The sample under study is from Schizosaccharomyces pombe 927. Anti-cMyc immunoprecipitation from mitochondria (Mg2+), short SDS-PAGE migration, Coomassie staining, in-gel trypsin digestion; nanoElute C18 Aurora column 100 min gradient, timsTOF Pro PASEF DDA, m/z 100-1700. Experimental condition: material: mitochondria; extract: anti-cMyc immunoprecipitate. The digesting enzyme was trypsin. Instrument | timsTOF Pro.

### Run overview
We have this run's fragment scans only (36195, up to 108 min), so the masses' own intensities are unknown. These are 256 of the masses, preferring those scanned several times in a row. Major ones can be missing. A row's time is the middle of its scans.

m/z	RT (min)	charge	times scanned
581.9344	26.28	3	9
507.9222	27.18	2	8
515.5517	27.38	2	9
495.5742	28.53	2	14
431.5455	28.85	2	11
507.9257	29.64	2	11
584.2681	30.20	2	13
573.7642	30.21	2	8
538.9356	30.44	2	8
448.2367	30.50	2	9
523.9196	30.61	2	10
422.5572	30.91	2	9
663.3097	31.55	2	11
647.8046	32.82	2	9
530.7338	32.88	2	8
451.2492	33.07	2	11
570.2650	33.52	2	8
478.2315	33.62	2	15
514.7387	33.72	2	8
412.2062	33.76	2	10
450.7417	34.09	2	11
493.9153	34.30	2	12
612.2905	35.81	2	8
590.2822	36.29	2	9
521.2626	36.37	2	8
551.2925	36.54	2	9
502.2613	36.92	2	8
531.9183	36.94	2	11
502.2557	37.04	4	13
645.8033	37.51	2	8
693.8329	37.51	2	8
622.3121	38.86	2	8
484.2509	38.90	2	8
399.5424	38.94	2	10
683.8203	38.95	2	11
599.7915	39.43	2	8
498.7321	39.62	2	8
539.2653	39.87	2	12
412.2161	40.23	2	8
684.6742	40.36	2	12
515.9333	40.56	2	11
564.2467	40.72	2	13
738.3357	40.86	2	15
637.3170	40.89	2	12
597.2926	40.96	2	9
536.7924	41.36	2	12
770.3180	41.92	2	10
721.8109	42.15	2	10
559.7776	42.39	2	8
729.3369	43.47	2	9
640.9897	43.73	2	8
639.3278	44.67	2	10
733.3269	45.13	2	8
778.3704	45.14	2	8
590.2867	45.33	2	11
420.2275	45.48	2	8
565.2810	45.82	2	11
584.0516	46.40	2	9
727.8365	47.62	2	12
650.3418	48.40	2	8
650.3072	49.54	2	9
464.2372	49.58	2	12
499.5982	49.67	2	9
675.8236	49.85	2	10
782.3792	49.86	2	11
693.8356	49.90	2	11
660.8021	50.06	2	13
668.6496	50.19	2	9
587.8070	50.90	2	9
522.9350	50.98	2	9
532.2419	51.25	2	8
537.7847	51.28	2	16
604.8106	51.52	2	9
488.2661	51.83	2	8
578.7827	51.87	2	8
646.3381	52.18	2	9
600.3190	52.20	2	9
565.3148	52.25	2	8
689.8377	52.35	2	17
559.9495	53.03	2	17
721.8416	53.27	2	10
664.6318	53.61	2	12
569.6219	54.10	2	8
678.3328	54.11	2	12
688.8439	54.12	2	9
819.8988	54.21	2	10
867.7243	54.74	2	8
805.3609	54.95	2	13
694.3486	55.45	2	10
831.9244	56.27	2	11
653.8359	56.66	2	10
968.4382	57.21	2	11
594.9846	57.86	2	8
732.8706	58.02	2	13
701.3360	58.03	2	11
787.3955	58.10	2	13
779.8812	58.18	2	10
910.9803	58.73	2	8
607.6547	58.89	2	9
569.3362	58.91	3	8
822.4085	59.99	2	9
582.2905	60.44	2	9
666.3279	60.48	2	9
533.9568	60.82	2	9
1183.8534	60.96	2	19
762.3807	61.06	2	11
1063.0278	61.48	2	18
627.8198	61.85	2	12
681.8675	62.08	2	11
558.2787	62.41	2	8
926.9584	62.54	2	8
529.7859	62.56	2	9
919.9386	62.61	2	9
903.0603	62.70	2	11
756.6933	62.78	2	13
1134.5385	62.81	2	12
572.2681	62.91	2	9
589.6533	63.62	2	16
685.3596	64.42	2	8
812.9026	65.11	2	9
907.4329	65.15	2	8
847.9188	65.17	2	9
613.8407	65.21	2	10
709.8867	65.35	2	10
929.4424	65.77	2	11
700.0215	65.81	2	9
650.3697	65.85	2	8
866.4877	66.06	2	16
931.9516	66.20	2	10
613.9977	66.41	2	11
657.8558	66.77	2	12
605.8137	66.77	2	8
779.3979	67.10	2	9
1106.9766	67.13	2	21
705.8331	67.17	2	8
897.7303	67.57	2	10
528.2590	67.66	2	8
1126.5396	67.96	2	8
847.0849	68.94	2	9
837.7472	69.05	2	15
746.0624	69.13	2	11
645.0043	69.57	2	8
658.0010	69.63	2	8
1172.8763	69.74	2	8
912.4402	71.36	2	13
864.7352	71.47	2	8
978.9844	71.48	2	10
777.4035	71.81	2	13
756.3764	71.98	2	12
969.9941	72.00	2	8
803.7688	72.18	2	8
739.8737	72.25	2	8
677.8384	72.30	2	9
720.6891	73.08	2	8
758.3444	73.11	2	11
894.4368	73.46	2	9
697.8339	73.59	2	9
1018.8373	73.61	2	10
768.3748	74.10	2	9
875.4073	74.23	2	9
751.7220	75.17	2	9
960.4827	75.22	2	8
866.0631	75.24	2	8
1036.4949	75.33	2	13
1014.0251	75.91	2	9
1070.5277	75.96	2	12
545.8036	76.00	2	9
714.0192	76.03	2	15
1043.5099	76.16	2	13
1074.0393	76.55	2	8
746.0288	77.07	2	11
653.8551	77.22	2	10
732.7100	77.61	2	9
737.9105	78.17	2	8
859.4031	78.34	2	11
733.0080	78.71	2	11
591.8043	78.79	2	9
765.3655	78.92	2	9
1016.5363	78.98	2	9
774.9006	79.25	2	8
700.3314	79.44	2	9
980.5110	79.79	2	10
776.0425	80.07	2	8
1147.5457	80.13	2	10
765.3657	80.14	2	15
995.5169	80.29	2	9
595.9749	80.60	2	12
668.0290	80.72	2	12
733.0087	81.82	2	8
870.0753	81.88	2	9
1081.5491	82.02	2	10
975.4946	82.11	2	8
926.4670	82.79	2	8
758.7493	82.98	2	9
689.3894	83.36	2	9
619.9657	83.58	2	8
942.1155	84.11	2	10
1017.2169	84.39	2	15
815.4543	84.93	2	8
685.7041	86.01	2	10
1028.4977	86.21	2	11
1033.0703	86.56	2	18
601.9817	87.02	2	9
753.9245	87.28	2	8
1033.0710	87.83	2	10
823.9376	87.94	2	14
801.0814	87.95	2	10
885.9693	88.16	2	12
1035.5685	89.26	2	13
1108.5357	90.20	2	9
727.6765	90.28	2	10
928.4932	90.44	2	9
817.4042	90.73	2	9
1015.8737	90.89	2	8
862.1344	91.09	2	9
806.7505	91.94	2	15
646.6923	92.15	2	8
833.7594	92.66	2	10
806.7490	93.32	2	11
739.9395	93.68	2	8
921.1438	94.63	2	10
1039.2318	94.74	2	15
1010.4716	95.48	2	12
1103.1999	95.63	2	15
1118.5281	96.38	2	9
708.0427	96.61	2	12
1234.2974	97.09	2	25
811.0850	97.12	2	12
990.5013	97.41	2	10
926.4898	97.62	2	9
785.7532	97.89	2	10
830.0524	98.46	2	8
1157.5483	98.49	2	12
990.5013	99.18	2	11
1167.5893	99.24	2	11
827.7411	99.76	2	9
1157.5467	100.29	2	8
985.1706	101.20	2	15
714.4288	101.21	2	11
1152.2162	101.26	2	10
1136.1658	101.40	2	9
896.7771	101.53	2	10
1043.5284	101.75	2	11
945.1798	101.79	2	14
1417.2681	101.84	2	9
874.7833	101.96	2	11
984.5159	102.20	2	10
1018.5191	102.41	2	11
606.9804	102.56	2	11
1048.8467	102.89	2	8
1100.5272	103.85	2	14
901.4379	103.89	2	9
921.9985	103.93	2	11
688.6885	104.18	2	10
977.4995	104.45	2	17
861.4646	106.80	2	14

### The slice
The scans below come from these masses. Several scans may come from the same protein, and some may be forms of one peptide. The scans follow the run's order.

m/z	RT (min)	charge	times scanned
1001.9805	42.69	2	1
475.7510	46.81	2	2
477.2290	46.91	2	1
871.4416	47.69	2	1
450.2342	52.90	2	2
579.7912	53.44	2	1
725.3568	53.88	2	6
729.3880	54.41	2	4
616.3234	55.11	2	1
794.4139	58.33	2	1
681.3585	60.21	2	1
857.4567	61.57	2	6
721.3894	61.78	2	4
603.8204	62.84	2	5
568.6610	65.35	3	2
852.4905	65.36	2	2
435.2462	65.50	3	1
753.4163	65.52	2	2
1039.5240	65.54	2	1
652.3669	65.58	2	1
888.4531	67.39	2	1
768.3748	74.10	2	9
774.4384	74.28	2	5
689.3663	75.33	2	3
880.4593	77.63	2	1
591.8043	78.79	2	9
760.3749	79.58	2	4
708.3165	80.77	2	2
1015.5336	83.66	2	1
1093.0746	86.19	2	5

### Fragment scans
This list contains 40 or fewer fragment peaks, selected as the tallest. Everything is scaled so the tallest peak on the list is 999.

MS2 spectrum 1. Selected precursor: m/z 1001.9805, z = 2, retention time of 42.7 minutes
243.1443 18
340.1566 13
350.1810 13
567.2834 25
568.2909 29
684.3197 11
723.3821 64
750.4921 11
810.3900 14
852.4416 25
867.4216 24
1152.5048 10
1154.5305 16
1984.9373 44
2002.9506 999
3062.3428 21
Labelled peaks: 567.2834 [y5]; 723.3821 [y7]; 1152.5048 [b12]; 684.3197 [b7-H2O]; 243.1443 [a3]; 2002.9506 [prec]
Plausible peptides:
1. NGVIAC[Carbamidomethyl]SAGNHAQGVAYSAR [0.60]
Protein: Threonine dehydratase, mitochondrial (SPBC1677.03c, O94634), if the peptide is right

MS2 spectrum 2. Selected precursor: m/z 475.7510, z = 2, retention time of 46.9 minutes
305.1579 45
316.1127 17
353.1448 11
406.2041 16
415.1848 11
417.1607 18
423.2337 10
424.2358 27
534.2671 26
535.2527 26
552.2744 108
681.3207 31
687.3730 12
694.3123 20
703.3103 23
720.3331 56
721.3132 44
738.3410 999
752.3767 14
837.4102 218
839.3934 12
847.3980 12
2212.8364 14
Labelled peaks: 423.2337 [y3]; 552.2744 [y4]; 681.3207 [y5]; 738.3410 [y6]; 837.4102 [y7]; 305.1579 [y2-NH3]; 406.2041 [y3-NH3]; 534.2671 [y4-H2O]; 535.2527 [y4-NH3]; 720.3331 [y6-H2O]; 721.3132 [y6-NH3]; 316.1127 [internal GEE]; 415.1848 [internal VGEE]; 417.1607 [internal GEET]
Plausible peptides:
1. LVGEETFR [0.99]
Protein: Threonine dehydratase, mitochondrial (SPBC1677.03c, O94634)

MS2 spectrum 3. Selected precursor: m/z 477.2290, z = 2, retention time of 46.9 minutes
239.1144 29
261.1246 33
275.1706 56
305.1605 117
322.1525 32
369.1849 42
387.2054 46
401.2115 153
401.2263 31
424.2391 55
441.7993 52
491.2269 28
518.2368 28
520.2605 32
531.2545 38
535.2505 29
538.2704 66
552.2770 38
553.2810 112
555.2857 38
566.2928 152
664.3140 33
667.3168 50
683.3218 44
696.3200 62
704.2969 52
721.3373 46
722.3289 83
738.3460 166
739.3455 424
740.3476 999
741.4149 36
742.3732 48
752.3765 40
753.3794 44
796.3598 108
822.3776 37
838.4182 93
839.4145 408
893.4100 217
Labelled peaks: 683.3218 [y7]; 839.4145 [y8]; 491.2269 [b5]; 722.3289 [b8]; 822.3776 [y8-NH3]
Plausible peptides:
1. GGRYGSSGGR [0.55]
Protein: Eukaryotic translation initiation factor 3 subunit D (moe1, O94236), if the peptide is right

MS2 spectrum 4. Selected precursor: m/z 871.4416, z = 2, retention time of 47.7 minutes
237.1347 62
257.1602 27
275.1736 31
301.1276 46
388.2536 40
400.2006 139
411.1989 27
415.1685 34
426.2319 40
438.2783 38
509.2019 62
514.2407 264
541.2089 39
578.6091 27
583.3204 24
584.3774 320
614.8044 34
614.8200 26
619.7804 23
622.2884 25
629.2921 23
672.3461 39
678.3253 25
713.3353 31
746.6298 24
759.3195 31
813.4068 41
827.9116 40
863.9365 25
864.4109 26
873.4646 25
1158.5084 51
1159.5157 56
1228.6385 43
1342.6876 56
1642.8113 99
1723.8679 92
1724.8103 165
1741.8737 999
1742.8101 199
Labelled peaks: 275.1736 [y2]; 388.2536 [y3]; 584.3774 [y5]; 1228.6385 [y11]; 614.8200 [y11 2+]; 1342.6876 [y12]; 1642.8113 [y14]; 237.1347 [b2]; 400.2006 [b3]; 514.2407 [b4]; 1158.5084 [b10]; 257.1602 [y2-H2O]; 1741.8737 [prec]; 1159.5157 [b10 iso1]
Plausible peptides:
1. VHYNPTTTEDPVIQK [0.99]
Protein: Eukaryotic translation initiation factor 3 subunit D (moe1, O94236)

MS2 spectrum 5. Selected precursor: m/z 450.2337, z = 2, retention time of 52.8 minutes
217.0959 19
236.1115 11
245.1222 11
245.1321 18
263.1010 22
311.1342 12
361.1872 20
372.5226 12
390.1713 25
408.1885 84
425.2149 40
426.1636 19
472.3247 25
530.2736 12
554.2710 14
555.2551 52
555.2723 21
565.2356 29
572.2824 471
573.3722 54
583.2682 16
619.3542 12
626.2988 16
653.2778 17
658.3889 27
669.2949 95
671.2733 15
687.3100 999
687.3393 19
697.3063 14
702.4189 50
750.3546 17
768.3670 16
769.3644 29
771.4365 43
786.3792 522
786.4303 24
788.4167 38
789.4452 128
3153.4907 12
Labelled peaks: 425.2149 [y3]; 572.2824 [y4]; 687.3100 [y5]; 786.3792 [y6]; 245.1222 [y2-NH3]; 408.1885 [y3-NH3]; 554.2710 [y4-H2O]; 555.2551 [y4-NH3]; 669.2949 [y5-H2O]; 768.3670 [y6-H2O]; 769.3644 [y6-NH3]; 263.1010 [internal DF]; 426.1636 [internal DFY]
Plausible peptides:
1. IVDFYSR [0.99]
Protein: ATP synthase subunit f, mitochondrial (atp17, O94377)

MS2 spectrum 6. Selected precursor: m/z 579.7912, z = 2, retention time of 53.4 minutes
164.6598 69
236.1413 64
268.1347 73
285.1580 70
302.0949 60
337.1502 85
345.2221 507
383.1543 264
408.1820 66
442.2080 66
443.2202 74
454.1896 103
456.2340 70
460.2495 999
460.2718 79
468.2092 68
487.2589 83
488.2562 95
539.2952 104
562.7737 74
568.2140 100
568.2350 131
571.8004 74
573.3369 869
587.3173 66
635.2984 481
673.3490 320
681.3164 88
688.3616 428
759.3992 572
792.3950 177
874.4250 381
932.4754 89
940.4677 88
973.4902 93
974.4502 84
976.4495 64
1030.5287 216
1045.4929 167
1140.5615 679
Labelled peaks: 487.2589 [y4]; 673.3490 [y6]; 974.4502 [y8]; 1045.4929 [y9]
Plausible peptides:
1. IADWSVDQPK [0.90]
Protein: Eukaryotic translation initiation factor 3 subunit D (moe1, O94236)

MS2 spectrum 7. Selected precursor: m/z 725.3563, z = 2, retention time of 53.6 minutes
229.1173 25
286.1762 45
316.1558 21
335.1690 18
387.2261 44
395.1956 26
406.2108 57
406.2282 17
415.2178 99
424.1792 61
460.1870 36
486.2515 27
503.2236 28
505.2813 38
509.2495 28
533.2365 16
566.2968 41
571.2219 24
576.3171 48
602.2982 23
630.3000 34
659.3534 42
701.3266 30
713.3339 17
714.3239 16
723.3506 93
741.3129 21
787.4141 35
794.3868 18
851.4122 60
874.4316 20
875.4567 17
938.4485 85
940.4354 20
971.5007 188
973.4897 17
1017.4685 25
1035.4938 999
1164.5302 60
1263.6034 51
Labelled peaks: 335.1690 [y3]; 406.2108 [y4]; 505.2813 [y5]; 576.3171 [y6]; 723.3506 [y7]; 794.3868 [y8]; 851.4122 [y9]; 938.4485 [y10]; 1035.4938 [y11]; 1164.5302 [y12]; 1263.6034 [y13]; 286.1762 [b3]; 415.2178 [b4]; 659.3534 [y7-CH4SO]; 787.4141 [y9-CH4SO]; 971.5007 [y11-CH4SO]; 509.2495 [y11-H2O 2+]; 387.2261 [a4]; 229.1173 [internal VE]; 460.1870 [internal PSGAM[Oxidation]]
Plausible peptides:
1. SVVEPSGAM[Oxidation]AVAGMK [0.99]
Protein: Threonine dehydratase, mitochondrial (SPBC1677.03c, O94634)

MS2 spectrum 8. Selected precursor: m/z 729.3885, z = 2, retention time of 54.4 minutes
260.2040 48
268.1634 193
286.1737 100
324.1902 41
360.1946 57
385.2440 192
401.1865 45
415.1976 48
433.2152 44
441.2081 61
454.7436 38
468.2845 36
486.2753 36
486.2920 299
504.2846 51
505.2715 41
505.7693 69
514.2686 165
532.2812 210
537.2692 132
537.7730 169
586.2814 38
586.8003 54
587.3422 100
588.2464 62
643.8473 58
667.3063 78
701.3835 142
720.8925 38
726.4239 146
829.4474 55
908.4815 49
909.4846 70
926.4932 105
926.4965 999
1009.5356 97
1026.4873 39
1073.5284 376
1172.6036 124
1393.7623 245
Labelled peaks: 486.2920 [y4]; 587.3422 [y5]; 701.3835 [y6]; 829.4474 [y7]; 926.4932 [y8]; 1073.5284 [y9]; 537.2692 [y9 2+]; 1172.6036 [y10]; 586.8003 [y10 2+]; 286.1737 [b3]; 385.2440 [b4]; 532.2812 [b5]; 468.2845 [y4-H2O]; 908.4815 [y8-H2O]; 454.7436 [y8-H2O 2+]; 1009.5356 [y9-CH4SO]; 505.2715 [y9-CH4SO 2+]; 268.1634 [b3-H2O]; 514.2686 [b5-H2O]; 504.2846 [a5]; 360.1946 [internal IVM[Oxidation]]; 441.2081 [internal PQNT]; 667.3063 [internal PQNTPE]; 537.7730 [y9 2+ iso1]
Plausible peptides:
1. ATIVM[Oxidation]PQNTPEIK [0.99]
Protein: Threonine dehydratase, mitochondrial (SPBC1677.03c, O94634)

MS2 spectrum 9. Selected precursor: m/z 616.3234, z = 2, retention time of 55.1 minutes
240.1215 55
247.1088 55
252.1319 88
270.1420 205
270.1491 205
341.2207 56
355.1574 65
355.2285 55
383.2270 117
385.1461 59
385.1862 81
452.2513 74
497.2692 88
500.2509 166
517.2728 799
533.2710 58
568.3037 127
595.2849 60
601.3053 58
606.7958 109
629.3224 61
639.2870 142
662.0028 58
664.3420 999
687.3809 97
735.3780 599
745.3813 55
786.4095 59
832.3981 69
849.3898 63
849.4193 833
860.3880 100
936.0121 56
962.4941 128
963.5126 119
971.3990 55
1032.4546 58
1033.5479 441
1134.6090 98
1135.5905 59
Labelled peaks: 517.2728 [y5]; 664.3420 [y6]; 735.3780 [y7]; 849.4193 [y8]; 962.4941 [y9]; 1033.5479 [y10]; 1134.6090 [y11]; 270.1420 [b3]; 383.2270 [b4]; 497.2692 [b5]; 568.3037 [b6]; 500.2509 [y5-NH3]; 832.3981 [y8-NH3]; 252.1319 [b3-H2O]
Plausible peptides:
1. PTALNAFPSSAR [0.99]
Protein: ATP synthase subunit f, mitochondrial (atp17, O94377)

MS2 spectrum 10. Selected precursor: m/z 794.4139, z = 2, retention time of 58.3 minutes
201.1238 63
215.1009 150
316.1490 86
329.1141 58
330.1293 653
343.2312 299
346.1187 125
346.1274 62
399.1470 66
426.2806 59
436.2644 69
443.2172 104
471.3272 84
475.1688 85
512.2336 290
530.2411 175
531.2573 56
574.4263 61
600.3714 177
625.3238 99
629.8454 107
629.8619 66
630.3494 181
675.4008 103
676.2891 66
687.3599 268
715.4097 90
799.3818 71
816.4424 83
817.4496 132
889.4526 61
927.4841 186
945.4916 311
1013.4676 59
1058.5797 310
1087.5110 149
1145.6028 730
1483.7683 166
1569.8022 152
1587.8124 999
Labelled peaks: 343.2312 [y3]; 471.3272 [y4]; 600.3714 [y5]; 715.4097 [y6]; 816.4424 [y7]; 945.4916 [y8]; 1058.5797 [y9]; 1145.6028 [y10]; 629.8454 [y11 2+]; 687.3599 [y12 2+]; 215.1009 [b2]; 330.1293 [b3]; 443.2172 [b4]; 530.2411 [b5]; 927.4841 [y8-H2O]; 512.2336 [b5-H2O]; 625.3238 [b6-H2O]; 1587.8124 [prec]; 201.1238 [internal LS]; 316.1490 [internal DLS]; 475.1688 [internal ETDE]
Plausible peptides:
1. DVDLSLETDEKPVK [0.99]
Protein: Eukaryotic translation initiation factor 3 subunit D (moe1, O94236)

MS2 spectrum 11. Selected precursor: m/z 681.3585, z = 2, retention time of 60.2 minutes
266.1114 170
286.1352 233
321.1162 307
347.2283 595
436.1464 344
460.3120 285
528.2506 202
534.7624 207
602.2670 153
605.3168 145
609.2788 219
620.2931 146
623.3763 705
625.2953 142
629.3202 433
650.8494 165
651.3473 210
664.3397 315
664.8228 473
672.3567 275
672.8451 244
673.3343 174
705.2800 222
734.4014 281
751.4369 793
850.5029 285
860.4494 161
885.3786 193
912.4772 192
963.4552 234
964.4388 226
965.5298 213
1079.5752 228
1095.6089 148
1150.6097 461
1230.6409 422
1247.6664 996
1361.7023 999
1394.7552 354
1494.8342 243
Labelled peaks: 347.2283 [y3]; 460.3120 [y4]; 623.3763 [y5]; 751.4369 [y6]; 850.5029 [y7]; 965.5298 [y8]; 1079.5752 [y9]; 1150.6097 [y10]; 1247.6664 [y11]; 734.4014 [y6-NH3]; 1230.6409 [y11-NH3]; 266.1114 [b3-NH3]; 885.3786 [b8-NH3]; 672.3567 [prec-H2O 2+]; 672.8451 [prec-NH3 2+]; 1361.7023 [prec]; 625.2953 [internal PANDVQ]
Plausible peptides:
1. NPANDVQYISIK [0.99]
Protein: Eukaryotic translation initiation factor 3 subunit D (moe1, O94236)

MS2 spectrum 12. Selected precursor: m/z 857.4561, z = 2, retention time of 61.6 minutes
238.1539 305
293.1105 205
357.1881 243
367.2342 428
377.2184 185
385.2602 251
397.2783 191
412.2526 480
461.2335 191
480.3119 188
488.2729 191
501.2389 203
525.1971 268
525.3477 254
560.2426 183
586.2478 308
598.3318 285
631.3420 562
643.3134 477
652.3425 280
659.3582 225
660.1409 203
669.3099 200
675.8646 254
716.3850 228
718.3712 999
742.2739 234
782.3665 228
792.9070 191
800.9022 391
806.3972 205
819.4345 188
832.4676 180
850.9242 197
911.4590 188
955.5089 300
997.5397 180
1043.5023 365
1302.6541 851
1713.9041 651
Labelled peaks: 631.3420 [y6]; 718.3712 [y7]; 1302.6541 [y12]; 800.9022 [y15 2+]; 412.2526 [b4]; 525.3477 [b5]; 1043.5023 [y10-NH3]; 643.3134 [y12-NH3 2+]; 1713.9041 [prec]
Plausible peptides:
1. LQGIIEDNISPSTAQK [0.90]
Protein: Threonine dehydratase, mitochondrial (SPBC1677.03c, O94634)

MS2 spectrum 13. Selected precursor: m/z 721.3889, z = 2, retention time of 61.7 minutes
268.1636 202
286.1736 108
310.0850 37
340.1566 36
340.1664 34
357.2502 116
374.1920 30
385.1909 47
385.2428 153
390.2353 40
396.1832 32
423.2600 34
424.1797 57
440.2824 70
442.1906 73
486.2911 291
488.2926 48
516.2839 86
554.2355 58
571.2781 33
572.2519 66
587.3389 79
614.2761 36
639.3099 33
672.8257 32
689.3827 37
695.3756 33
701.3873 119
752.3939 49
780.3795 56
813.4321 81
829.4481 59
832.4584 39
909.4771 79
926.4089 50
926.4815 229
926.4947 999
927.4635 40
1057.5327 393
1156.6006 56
Against scan 8, the neutral mass is about 16.00 Da lighter. Recurring here: scan 8's b3, b4, y4, y5, y6, y7 and y8. Moved by the same mass: that scan's b5 to 516.2839, y9 to 1057.5327, y10 to 1156.6006.
Labelled peaks: 486.2911 [y4]; 587.3389 [y5]; 701.3873 [y6]; 829.4481 [y7]; 926.4947 [y8]; 1057.5327 [y9]; 1156.6006 [y10]; 286.1736 [b3]; 385.2428 [b4]; 516.2839 [b5]; 268.1636 [b3-H2O]; 357.2502 [a4]; 488.2926 [a5]; 442.1906 [internal NTPE]
Plausible peptides:
1. ATIVMPQNTPEIK [0.99]
Protein: Threonine dehydratase, mitochondrial (SPBC1677.03c, O94634)

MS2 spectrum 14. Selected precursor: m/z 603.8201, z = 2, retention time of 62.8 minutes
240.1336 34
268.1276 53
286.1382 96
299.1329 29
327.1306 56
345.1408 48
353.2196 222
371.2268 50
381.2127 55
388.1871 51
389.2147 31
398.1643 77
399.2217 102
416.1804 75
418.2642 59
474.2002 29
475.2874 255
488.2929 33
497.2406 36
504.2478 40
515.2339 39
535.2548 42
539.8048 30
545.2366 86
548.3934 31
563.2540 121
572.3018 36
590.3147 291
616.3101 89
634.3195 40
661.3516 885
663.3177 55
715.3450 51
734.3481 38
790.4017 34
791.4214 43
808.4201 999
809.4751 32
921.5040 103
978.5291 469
Labelled peaks: 418.2642 [y4]; 475.2874 [y5]; 590.3147 [y6]; 661.3516 [y7]; 808.4201 [y8]; 921.5040 [y9]; 978.5291 [y10]; 286.1382 [b3]; 399.2217 [b4]; 572.3018 [y6-H2O]; 790.4017 [y8-H2O]; 268.1276 [b3-H2O]; 381.2127 [b4-H2O]; 371.2268 [a4]; 345.1408 [internal ADGT]
Plausible peptides:
1. EVGLFADGTAVK [0.99]
Protein: Threonine dehydratase, mitochondrial (SPBC1677.03c, O94634)

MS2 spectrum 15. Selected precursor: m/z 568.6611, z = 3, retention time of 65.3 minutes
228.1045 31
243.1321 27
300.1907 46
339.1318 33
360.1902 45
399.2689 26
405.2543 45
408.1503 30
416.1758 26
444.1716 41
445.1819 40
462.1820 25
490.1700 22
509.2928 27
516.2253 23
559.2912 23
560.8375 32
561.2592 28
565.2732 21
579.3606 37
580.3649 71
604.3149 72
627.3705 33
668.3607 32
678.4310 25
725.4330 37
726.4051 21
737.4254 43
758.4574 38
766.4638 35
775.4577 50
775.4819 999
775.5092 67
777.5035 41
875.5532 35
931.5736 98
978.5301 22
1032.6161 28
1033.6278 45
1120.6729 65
Labelled peaks: 579.3606 [y4]; 678.4310 [y5]; 775.4819 [y6]; 931.5736 [y8]; 1032.6161 [y9]; 668.3607 [y12 2+]; 399.2689 [y3-NH3]; 758.4574 [y6-NH3]; 300.1907 [internal VIS]; 360.1902 [internal PVY]
Plausible peptides:
1. GVVISESTGVPVYLKR [0.90]
Protein: Threonine dehydratase, mitochondrial (SPBC1677.03c, O94634)

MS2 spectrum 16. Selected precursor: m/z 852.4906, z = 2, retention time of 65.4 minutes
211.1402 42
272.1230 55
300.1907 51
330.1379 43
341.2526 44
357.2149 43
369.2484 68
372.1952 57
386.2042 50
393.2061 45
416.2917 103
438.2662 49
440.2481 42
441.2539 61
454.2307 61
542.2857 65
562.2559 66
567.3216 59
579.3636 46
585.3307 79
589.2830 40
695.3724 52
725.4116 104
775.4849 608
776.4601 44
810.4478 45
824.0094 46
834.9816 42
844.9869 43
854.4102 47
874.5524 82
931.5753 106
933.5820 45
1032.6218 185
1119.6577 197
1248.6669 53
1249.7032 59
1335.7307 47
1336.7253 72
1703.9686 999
Same neutral mass as scan 15, at another charge and at about the same time. The peaks in common include scan 15's y4, y6, y8 and y9.
Labelled peaks: 579.3636 [y4]; 775.4849 [y6]; 874.5524 [y7]; 931.5753 [y8]; 1032.6218 [y9]; 1119.6577 [y10]; 1335.7307 [y12]; 369.2484 [b4]; 585.3307 [b6]; 1703.9686 [prec]; 300.1907 [internal VIS]; 1336.7253 [y12 iso1]
Plausible peptides:
1. GVVISESTGVPVYLKR [0.99]
Protein: Threonine dehydratase, mitochondrial (SPBC1677.03c, O94634)

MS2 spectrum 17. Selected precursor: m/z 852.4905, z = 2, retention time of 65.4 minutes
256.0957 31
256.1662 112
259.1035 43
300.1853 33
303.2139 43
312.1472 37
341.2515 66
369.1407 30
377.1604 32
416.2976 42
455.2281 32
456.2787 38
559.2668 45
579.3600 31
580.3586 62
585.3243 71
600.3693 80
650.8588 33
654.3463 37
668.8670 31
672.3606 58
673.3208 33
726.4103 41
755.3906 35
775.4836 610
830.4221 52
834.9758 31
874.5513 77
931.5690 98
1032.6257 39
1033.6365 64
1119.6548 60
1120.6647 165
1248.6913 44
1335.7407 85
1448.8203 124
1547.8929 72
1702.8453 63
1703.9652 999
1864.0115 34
The same precursor as scan 16 and at about the same time. Recurring here: that scan's b6, y4, y6, y7, y8, y9, y10 and y12.
Labelled peaks: 303.2139 [y2]; 416.2976 [y3]; 579.3600 [y4]; 775.4836 [y6]; 874.5513 [y7]; 931.5690 [y8]; 1032.6257 [y9]; 1119.6548 [y10]; 1248.6913 [y11]; 1335.7407 [y12]; 1448.8203 [y13]; 1547.8929 [y14]; 256.1662 [b3]; 456.2787 [b5]; 585.3243 [b6]; 672.3606 [b7]; 830.4221 [b9]; 654.3463 [b7-H2O]; 755.3906 [b8-H2O]; 1703.9652 [prec]
Plausible peptides:
1. GVVISESTGVPVYLKR [0.99]
Protein: Threonine dehydratase, mitochondrial (SPBC1677.03c, O94634)

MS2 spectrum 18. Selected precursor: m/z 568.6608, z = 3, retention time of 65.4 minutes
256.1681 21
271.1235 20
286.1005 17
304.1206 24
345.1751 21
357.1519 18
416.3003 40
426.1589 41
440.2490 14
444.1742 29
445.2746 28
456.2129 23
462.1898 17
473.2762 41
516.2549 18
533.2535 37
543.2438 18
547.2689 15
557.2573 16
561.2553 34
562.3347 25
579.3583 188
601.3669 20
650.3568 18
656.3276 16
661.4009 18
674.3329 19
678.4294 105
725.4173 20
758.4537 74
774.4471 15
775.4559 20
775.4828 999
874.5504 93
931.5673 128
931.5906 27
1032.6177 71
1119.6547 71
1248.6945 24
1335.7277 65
Same precursor as scan 15 and at about the same time. Shared peaks include scan 15's y4, y5, y6, y8 and y9.
Labelled peaks: 416.3003 [y3]; 579.3583 [y4]; 678.4294 [y5]; 775.4828 [y6]; 874.5504 [y7]; 931.5673 [y8]; 1032.6177 [y9]; 1119.6547 [y10]; 1248.6945 [y11]; 1335.7277 [y12]; 774.4471 [y14 2+]; 256.1681 [b3]; 562.3347 [y4-NH3]; 661.4009 [y5-NH3]; 758.4537 [y6-NH3]; 345.1751 [internal STGV]; 473.2762 [internal PVYL]; 601.3669 [internal PVYLK]
Plausible peptides:
1. GVVISESTGVPVYLKR [0.99]
Protein: Threonine dehydratase, mitochondrial (SPBC1677.03c, O94634)

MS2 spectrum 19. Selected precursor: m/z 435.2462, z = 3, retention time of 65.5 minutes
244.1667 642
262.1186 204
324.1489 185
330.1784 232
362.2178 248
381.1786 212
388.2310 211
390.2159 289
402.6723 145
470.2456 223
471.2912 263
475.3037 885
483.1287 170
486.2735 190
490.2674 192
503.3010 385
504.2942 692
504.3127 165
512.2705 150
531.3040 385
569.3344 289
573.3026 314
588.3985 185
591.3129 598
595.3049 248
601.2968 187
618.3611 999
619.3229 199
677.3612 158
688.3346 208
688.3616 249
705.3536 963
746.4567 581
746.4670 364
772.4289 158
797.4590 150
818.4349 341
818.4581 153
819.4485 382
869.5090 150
Labelled peaks: 244.1667 [y2]; 471.2912 [y4]; 618.3611 [y5]; 746.4567 [y6]; 531.3040 [y9 2+]; 390.2159 [internal KFN]; 503.3010 [internal IKFN]
Plausible peptides:
1. EISDIKFNIPK [0.99]
Protein: Threonine dehydratase, mitochondrial (SPBC1677.03c, O94634)

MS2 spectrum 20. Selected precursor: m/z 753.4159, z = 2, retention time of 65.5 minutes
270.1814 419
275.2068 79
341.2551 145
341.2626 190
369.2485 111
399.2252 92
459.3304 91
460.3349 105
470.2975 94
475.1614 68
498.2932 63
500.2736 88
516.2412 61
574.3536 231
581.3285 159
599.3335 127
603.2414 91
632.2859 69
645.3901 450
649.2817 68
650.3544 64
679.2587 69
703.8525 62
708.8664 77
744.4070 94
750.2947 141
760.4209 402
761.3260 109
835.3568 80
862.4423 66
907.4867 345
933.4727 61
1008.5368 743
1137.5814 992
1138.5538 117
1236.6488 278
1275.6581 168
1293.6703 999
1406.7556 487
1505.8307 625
Labelled peaks: 275.2068 [y2]; 459.3304 [y4]; 574.3536 [y5]; 645.3901 [y6]; 760.4209 [y7]; 907.4867 [y8]; 1008.5368 [y9]; 1137.5814 [y10]; 1236.6488 [y11]; 1293.6703 [y12]; 1406.7556 [y13]; 270.1814 [b3]; 369.2485 [b4]; 498.2932 [b5]; 599.3335 [b6]; 1275.6581 [y12-H2O]; 581.3285 [b6-H2O]; 341.2551 [a4]; 470.2975 [a5]; 744.4070 [prec-H2O 2+]; 1505.8307 [prec]; 399.2252 [internal IGVE]
Plausible peptides:
1. VIGVETFDADALKK [0.99]
Protein: Threonine dehydratase, mitochondrial (SPBC1677.03c, O94634)

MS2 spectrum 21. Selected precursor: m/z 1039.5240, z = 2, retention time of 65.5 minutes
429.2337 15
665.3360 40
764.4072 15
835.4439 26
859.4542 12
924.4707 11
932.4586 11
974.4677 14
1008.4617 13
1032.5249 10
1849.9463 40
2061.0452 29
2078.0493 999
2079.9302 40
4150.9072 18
Labelled peaks: 665.3360 [y6]; 764.4072 [y7]; 835.4439 [y8]; 1849.9463 [y17]; 429.2337 [b4]; 974.4677 [y18-NH3 2+]; 2078.0493 [prec]
Plausible peptides:
1. LDSLQDKTDNLAVSAQGFR [0.90]
Protein: Synaptobrevin homolog 1 (syb1, Q92356)

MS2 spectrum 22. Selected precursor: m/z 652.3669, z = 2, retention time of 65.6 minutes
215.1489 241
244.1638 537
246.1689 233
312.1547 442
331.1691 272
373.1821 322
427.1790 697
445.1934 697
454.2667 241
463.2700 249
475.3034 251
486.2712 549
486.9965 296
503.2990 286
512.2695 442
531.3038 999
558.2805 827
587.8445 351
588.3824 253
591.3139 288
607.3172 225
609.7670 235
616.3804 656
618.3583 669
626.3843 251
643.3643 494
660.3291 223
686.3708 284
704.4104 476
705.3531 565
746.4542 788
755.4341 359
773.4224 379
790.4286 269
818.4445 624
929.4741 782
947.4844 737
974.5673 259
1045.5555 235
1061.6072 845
The same neutral mass as scan 19, at another charge and at about the same time. Recurring here: that scan's y2, y5, y6 and y9 2+.
Labelled peaks: 244.1638 [y2]; 618.3583 [y5]; 746.4542 [y6]; 974.5673 [y8]; 1061.6072 [y9]; 531.3038 [y9 2+]; 587.8445 [y10 2+]; 445.1934 [b4]; 558.2805 [b5]; 686.3708 [b6]; 947.4844 [b8]; 454.2667 [y4-NH3]; 312.1547 [b3-H2O]; 427.1790 [b4-H2O]; 929.4741 [b8-H2O]; 643.3643 [prec-H2O 2+]; 503.2990 [internal IKFN]
Plausible peptides:
1. EISDIKFNIPK [0.99]
Protein: Threonine dehydratase, mitochondrial (SPBC1677.03c, O94634)

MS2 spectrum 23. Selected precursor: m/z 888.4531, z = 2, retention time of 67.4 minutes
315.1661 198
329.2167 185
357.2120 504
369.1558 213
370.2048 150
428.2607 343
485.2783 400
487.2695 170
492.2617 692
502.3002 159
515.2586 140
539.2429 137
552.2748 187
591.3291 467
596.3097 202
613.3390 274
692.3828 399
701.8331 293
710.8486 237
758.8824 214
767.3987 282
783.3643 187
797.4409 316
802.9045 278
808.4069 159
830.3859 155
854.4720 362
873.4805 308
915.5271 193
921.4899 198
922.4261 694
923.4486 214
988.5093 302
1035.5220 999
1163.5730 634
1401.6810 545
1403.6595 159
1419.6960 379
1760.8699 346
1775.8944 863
Labelled peaks: 492.2617 [y4]; 591.3291 [y5]; 692.3828 [y6]; 922.4261 [y8]; 1035.5220 [y9]; 1163.5730 [y10]; 1419.6960 [y12]; 357.2120 [b4]; 485.2783 [b5]; 613.3390 [b6]; 854.4720 [b8]; 428.2607 [y4-CH4SO]; 1401.6810 [y12-H2O]; 701.8331 [y12-NH3 2+]; 596.3097 [b6-NH3]; 329.2167 [a4]; 1775.8944 [prec]
Plausible peptides:
1. TAAIQQQIDDTVGIM[Oxidation]R [0.99]
Protein: Synaptobrevin homolog 1 (syb1, Q92356)

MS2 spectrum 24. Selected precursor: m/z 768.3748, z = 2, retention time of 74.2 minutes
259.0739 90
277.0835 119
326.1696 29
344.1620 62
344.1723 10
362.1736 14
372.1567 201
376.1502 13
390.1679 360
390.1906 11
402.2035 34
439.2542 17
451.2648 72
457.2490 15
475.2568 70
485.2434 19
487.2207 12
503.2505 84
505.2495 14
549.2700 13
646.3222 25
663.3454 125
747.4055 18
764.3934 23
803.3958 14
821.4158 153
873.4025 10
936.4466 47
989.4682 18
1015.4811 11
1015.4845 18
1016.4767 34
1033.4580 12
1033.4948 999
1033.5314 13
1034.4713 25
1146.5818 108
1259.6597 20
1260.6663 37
Labelled peaks: 451.2648 [y3]; 663.3454 [y5]; 764.3934 [y6]; 821.4158 [y7]; 936.4466 [y8]; 1033.4948 [y9]; 1146.5818 [y10]; 1259.6597 [y11]; 277.0835 [b2]; 390.1679 [b3]; 503.2505 [b4]; 873.4025 [b8]; 549.2700 [y4-NH3]; 646.3222 [y5-NH3]; 803.3958 [y7-H2O]; 402.2035 [y7-H2O 2+]; 1015.4845 [y9-H2O]; 1016.4767 [y9-NH3]; 259.0739 [b2-H2O]; 326.1696 [b3-CH4SO]; 372.1567 [b3-H2O]; 439.2542 [b4-CH4SO]; 485.2434 [b4-H2O]; 362.1736 [a3]; 475.2568 [a4]; 376.1502 [internal PDY]
Plausible peptides:
1. EM[Oxidation]LLPDGTPDYLR [0.99]
Protein: Threonine dehydratase, mitochondrial (SPBC1677.03c, O94634)

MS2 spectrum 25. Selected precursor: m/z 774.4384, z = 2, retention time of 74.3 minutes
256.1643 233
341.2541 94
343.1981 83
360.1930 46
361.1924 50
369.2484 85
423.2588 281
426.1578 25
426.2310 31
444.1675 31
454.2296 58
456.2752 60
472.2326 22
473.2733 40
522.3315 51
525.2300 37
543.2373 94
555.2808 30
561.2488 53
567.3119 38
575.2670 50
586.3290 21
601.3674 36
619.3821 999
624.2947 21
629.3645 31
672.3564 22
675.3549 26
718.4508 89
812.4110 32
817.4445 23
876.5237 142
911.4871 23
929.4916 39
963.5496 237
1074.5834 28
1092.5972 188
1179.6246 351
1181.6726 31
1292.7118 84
Relative to scan 18, this peptide measures about 156.10 Da lighter. Recurring here: that scan's b3. Moved by the same mass: that scan's y4 to 423.2588 (y3 here), y5 to 522.3315 (y4 here), y6 to 619.3821 (y5 here), y7 to 718.4508 (y6 here), y9 to 876.5237 (y8 here).
Labelled peaks: 423.2588 [y3]; 522.3315 [y4]; 619.3821 [y5]; 718.4508 [y6]; 876.5237 [y8]; 963.5496 [y9]; 1092.5972 [y10]; 1179.6246 [y11]; 1292.7118 [y12]; 256.1643 [b3]; 369.2484 [b4]; 456.2752 [b5]; 672.3564 [b7]; 929.4916 [b10]; 473.2733 [y9-H2O 2+]; 1074.5834 [y10-H2O]; 567.3119 [b6-H2O]; 812.4110 [b9-H2O]; 911.4871 [b10-H2O]; 341.2541 [a4]; 360.1930 [internal PVY]
Plausible peptides:
1. GVVISESTGVPVYLK [0.99]
Protein: Threonine dehydratase, mitochondrial (SPBC1677.03c, O94634)

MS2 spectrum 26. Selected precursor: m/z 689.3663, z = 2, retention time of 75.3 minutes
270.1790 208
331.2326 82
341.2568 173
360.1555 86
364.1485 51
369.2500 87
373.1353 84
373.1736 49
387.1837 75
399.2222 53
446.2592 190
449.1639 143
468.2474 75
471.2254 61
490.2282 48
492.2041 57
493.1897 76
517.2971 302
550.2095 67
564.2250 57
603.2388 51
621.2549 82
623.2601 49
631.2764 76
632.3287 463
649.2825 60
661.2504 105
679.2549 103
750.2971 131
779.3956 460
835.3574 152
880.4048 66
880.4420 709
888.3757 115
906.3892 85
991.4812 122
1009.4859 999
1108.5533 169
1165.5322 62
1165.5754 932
Compared with scan 20, this peptide measures about 128.10 Da lighter. The peaks in common include scan 20's b3 and b4. Moved by the same mass: scan 20's y4 to 331.2326 (y3 here), y5 to 446.2592 (y4 here), y6 to 517.2971 (y5 here), y7 to 632.3287 (y6 here), y8 to 779.3956 (y7 here).
Labelled peaks: 331.2326 [y3]; 446.2592 [y4]; 517.2971 [y5]; 632.3287 [y6]; 779.3956 [y7]; 880.4420 [y8]; 1009.4859 [y9]; 1108.5533 [y10]; 1165.5754 [y11]; 270.1790 [b3]; 369.2500 [b4]; 991.4812 [y9-H2O]; 341.2568 [a4]; 364.1485 [internal TFD]; 373.1353 [internal DADA]; 399.2222 [internal IGVE]; 449.1639 [internal FDAD]; 493.1897 [internal ETFD]
Plausible peptides:
1. VIGVETFDADALK [0.99]
Protein: Threonine dehydratase, mitochondrial (SPBC1677.03c, O94634)

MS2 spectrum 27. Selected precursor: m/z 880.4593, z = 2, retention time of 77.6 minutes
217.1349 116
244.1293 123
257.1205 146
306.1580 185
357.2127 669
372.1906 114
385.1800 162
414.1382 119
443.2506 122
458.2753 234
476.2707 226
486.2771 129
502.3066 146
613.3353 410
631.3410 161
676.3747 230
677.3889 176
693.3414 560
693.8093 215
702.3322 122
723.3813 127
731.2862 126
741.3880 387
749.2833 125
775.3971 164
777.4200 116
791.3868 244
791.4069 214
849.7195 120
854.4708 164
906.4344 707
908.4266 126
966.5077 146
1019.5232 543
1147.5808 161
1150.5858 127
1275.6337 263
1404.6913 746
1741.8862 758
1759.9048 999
Against scan 23, the neutral mass is about 15.99 Da lighter. The peaks in common include scan 23's b4, b6 and b8. Shifted by that mass: that scan's y8 to 906.4344, y9 to 1019.5232, y10 to 1147.5808.
Labelled peaks: 306.1580 [y2]; 676.3747 [y6]; 791.4069 [y7]; 906.4344 [y8]; 1019.5232 [y9]; 1147.5808 [y10]; 1275.6337 [y11]; 244.1293 [b3]; 357.2127 [b4]; 613.3353 [b6]; 741.3880 [b7]; 854.4708 [b8]; 693.3414 [y12-H2O 2+]; 723.3813 [b7-H2O]; 1759.9048 [prec]; 385.1800 [internal QQQ]
Plausible peptides:
1. TAAIQQQIDDTVGIMR [0.99]
Protein: Synaptobrevin homolog 1 (syb1, Q92356)

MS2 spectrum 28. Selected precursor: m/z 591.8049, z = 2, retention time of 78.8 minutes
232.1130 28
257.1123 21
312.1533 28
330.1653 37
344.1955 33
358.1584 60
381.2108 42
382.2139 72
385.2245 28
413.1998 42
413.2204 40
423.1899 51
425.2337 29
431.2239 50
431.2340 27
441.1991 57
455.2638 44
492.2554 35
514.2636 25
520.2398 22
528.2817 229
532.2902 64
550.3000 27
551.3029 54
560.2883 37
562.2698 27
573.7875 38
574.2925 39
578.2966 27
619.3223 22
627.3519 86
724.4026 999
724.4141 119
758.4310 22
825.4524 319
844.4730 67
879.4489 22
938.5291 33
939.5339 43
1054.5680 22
Labelled peaks: 381.2108 [y3]; 528.2817 [y4]; 627.3519 [y5]; 724.4026 [y6]; 825.4524 [y7]; 938.5291 [y8]; 358.1584 [b3]; 441.1991 [b4-H2O]; 330.1653 [a3]; 344.1955 [internal PVF]; 578.2966 [internal PVFSF]
Plausible peptides:
1. EDLTPVFSFK [0.99]
Protein: Threonine dehydratase, mitochondrial (SPBC1677.03c, O94634)

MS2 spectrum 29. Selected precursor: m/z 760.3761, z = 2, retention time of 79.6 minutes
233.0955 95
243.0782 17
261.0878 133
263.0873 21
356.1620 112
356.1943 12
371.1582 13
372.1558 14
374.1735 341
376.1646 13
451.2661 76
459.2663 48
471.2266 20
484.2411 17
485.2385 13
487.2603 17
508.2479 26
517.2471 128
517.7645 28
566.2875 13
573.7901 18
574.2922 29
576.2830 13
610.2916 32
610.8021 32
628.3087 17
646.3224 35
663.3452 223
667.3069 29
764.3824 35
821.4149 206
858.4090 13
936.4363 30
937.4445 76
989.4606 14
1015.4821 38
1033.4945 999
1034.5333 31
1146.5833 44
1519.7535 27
Against scan 24, this peptide measures about 16.00 Da lighter. Recurring here: that scan's y3, y5, y6, y7, y8, y9 and y10. Shifted by that mass: that scan's b2 to 261.0878, b3 to 374.1735, b4 to 487.2603.
Labelled peaks: 451.2661 [y3]; 566.2875 [y4]; 663.3452 [y5]; 764.3824 [y6]; 821.4149 [y7]; 936.4363 [y8]; 1033.4945 [y9]; 517.2471 [y9 2+]; 1146.5833 [y10]; 573.7901 [y10 2+]; 261.0878 [b2]; 374.1735 [b3]; 487.2603 [b4]; 646.3224 [y5-NH3]; 1015.4821 [y9-H2O]; 508.2479 [y9-H2O 2+]; 243.0782 [b2-H2O]; 356.1620 [b3-H2O]; 233.0955 [a2]; 371.1582 [internal PDGT]
Plausible peptides:
1. EMLLPDGTPDYLR [0.99]
Protein: Threonine dehydratase, mitochondrial (SPBC1677.03c, O94634)

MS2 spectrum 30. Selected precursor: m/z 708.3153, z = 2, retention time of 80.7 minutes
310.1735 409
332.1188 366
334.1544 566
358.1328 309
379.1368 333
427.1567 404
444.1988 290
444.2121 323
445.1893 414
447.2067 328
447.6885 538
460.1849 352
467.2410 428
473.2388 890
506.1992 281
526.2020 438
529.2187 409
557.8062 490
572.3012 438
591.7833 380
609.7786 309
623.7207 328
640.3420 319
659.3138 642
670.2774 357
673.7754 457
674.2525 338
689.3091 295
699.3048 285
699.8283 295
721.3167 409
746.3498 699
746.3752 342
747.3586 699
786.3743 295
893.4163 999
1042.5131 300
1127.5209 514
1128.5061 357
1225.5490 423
Labelled peaks: 310.1735 [y2]; 473.2388 [y3]; 659.3138 [y4]; 746.3498 [y5]; 893.4163 [y6]; 447.2067 [y6 2+]; 1127.5209 [y8]; 670.2774 [b6]; 358.1328 [b4-H2O]; 699.3048 [prec-H2O 2+]
Plausible peptides:
1. SSNSFFSWYYK [0.99]
Protein: ATP synthase subunit f, mitochondrial (atp17, O94377)

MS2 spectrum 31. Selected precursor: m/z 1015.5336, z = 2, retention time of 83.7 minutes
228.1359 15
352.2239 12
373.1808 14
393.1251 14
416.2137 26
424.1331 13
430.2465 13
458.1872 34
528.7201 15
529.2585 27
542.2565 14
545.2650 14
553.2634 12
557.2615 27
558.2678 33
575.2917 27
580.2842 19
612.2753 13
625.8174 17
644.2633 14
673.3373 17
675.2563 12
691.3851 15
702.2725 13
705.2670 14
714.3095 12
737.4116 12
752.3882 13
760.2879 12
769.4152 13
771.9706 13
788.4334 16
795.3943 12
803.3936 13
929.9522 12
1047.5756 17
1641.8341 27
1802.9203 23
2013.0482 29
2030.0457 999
Labelled peaks: 1047.5756 [y9]; 737.4116 [y13 2+]; 1802.9203 [y16]; 228.1359 [b2]; 458.1872 [b4]; 557.2615 [b5]; 769.4152 [b7]; 752.3882 [b7-NH3]
Plausible peptides:
1. NIDDVVLVDKDEIC[Carbamidomethyl]AAIK [0.60]
Protein: Threonine dehydratase, mitochondrial (SPBC1677.03c, O94634), if the peptide is right

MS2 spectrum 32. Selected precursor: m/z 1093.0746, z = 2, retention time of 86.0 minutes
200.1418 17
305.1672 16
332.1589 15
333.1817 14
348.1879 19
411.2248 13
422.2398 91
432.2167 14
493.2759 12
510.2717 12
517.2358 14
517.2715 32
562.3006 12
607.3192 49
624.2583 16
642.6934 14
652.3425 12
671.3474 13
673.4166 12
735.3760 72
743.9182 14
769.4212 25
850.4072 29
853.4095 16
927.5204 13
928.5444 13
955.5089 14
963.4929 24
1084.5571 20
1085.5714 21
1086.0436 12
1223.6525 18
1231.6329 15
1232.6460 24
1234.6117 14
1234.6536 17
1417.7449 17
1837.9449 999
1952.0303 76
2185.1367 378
Against scan 9, the neutral mass is about 953.50 Da heavier. Recurring here: that scan's y5 and y7. Moved by the same mass: that scan's b3 to 1223.6525 (b12 here).
Labelled peaks: 333.1817 [y3]; 517.2715 [y5]; 735.3760 [y7]; 1231.6329 [y12]; 1837.9449 [y18]; 348.1879 [b3]; 769.4212 [b7]; 1223.6525 [b12]; 607.3192 [y12-H2O 2+]; 652.3425 [b6-H2O]; 1084.5571 [prec-NH3 2+]; 2185.1367 [prec]; 332.1589 [internal FPS]; 422.2398 [internal PPQV]; 493.2759 [internal PPQVA]
Plausible peptides:
1. SFIPPQVANPTALNAFPSSAR [0.90]
Protein: ATP synthase subunit f, mitochondrial (atp17, O94377)

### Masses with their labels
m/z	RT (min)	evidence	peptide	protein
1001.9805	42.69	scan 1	NGVIAC[Carbamidomethyl]SAGNHAQGVAYSAR (uncertain)	SPBC1677.03c, if the peptide is right
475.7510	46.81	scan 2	LVGEETFR	SPBC1677.03c
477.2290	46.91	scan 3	GGRYGSSGGR (uncertain)	moe1, if the peptide is right
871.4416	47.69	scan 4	VHYNPTTTEDPVIQK	moe1
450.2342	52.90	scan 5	IVDFYSR	atp17
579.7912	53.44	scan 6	IADWSVDQPK	moe1
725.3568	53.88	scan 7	SVVEPSGAM[Oxidation]AVAGMK	SPBC1677.03c
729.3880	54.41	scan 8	ATIVM[Oxidation]PQNTPEIK	SPBC1677.03c
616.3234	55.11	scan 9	PTALNAFPSSAR	atp17
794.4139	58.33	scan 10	DVDLSLETDEKPVK	moe1
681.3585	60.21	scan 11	NPANDVQYISIK	moe1
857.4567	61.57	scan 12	LQGIIEDNISPSTAQK	SPBC1677.03c
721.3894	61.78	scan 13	ATIVMPQNTPEIK	SPBC1677.03c
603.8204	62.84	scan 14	EVGLFADGTAVK	SPBC1677.03c
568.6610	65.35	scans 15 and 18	GVVISESTGVPVYLKR	SPBC1677.03c
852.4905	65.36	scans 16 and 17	GVVISESTGVPVYLKR	SPBC1677.03c
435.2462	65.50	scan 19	EISDIKFNIPK	SPBC1677.03c
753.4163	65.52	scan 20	VIGVETFDADALKK	SPBC1677.03c
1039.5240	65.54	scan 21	LDSLQDKTDNLAVSAQGFR	syb1
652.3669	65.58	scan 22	EISDIKFNIPK	SPBC1677.03c
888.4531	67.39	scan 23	TAAIQQQIDDTVGIM[Oxidation]R	syb1
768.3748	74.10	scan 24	EM[Oxidation]LLPDGTPDYLR	SPBC1677.03c
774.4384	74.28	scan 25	GVVISESTGVPVYLK	SPBC1677.03c
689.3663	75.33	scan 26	VIGVETFDADALK	SPBC1677.03c
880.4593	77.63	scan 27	TAAIQQQIDDTVGIMR	syb1
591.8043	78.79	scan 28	EDLTPVFSFK	SPBC1677.03c
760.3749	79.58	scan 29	EMLLPDGTPDYLR	SPBC1677.03c
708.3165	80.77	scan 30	SSNSFFSWYYK	atp17
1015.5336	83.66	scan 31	NIDDVVLVDKDEIC[Carbamidomethyl]AAIK (uncertain)	SPBC1677.03c, if the peptide is right
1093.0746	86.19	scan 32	SFIPPQVANPTALNAFPSSAR	atp17

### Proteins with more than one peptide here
- Scans 2, 7, 8, 12, 13, 14, 15, 16, 17, 18, 19, 20, 22, 24, 25, 26, 28 and 29: 12 peptides of Threonine dehydratase, mitochondrial (SPBC1677.03c, O94634). These scans cover residues 61-100, 119-144, 187-199, 293-306, 318-337 and 367-381 of its 600 residues. Scans 1 and 31 may belong here too.
- Scans 4, 6, 10 and 11: 4 peptides of Eukaryotic translation initiation factor 3 subunit D (moe1, O94236). These scans cover residues 43-52, 237-251, 380-393 and 406-417 of its 567 residues. Scan 3 may belong here too.
- Scans 5, 9, 30 and 32: 4 peptides of ATP synthase subunit f, mitochondrial (atp17, O94377). These scans cover residues 8-28, 32-38 and 48-58 of its 96 residues.
- Scans 21, 23 and 27: 2 peptides of Synaptobrevin homolog 1 (syb1, Q92356). These scans cover residues 32-47 and 60-78 of its 121 residues.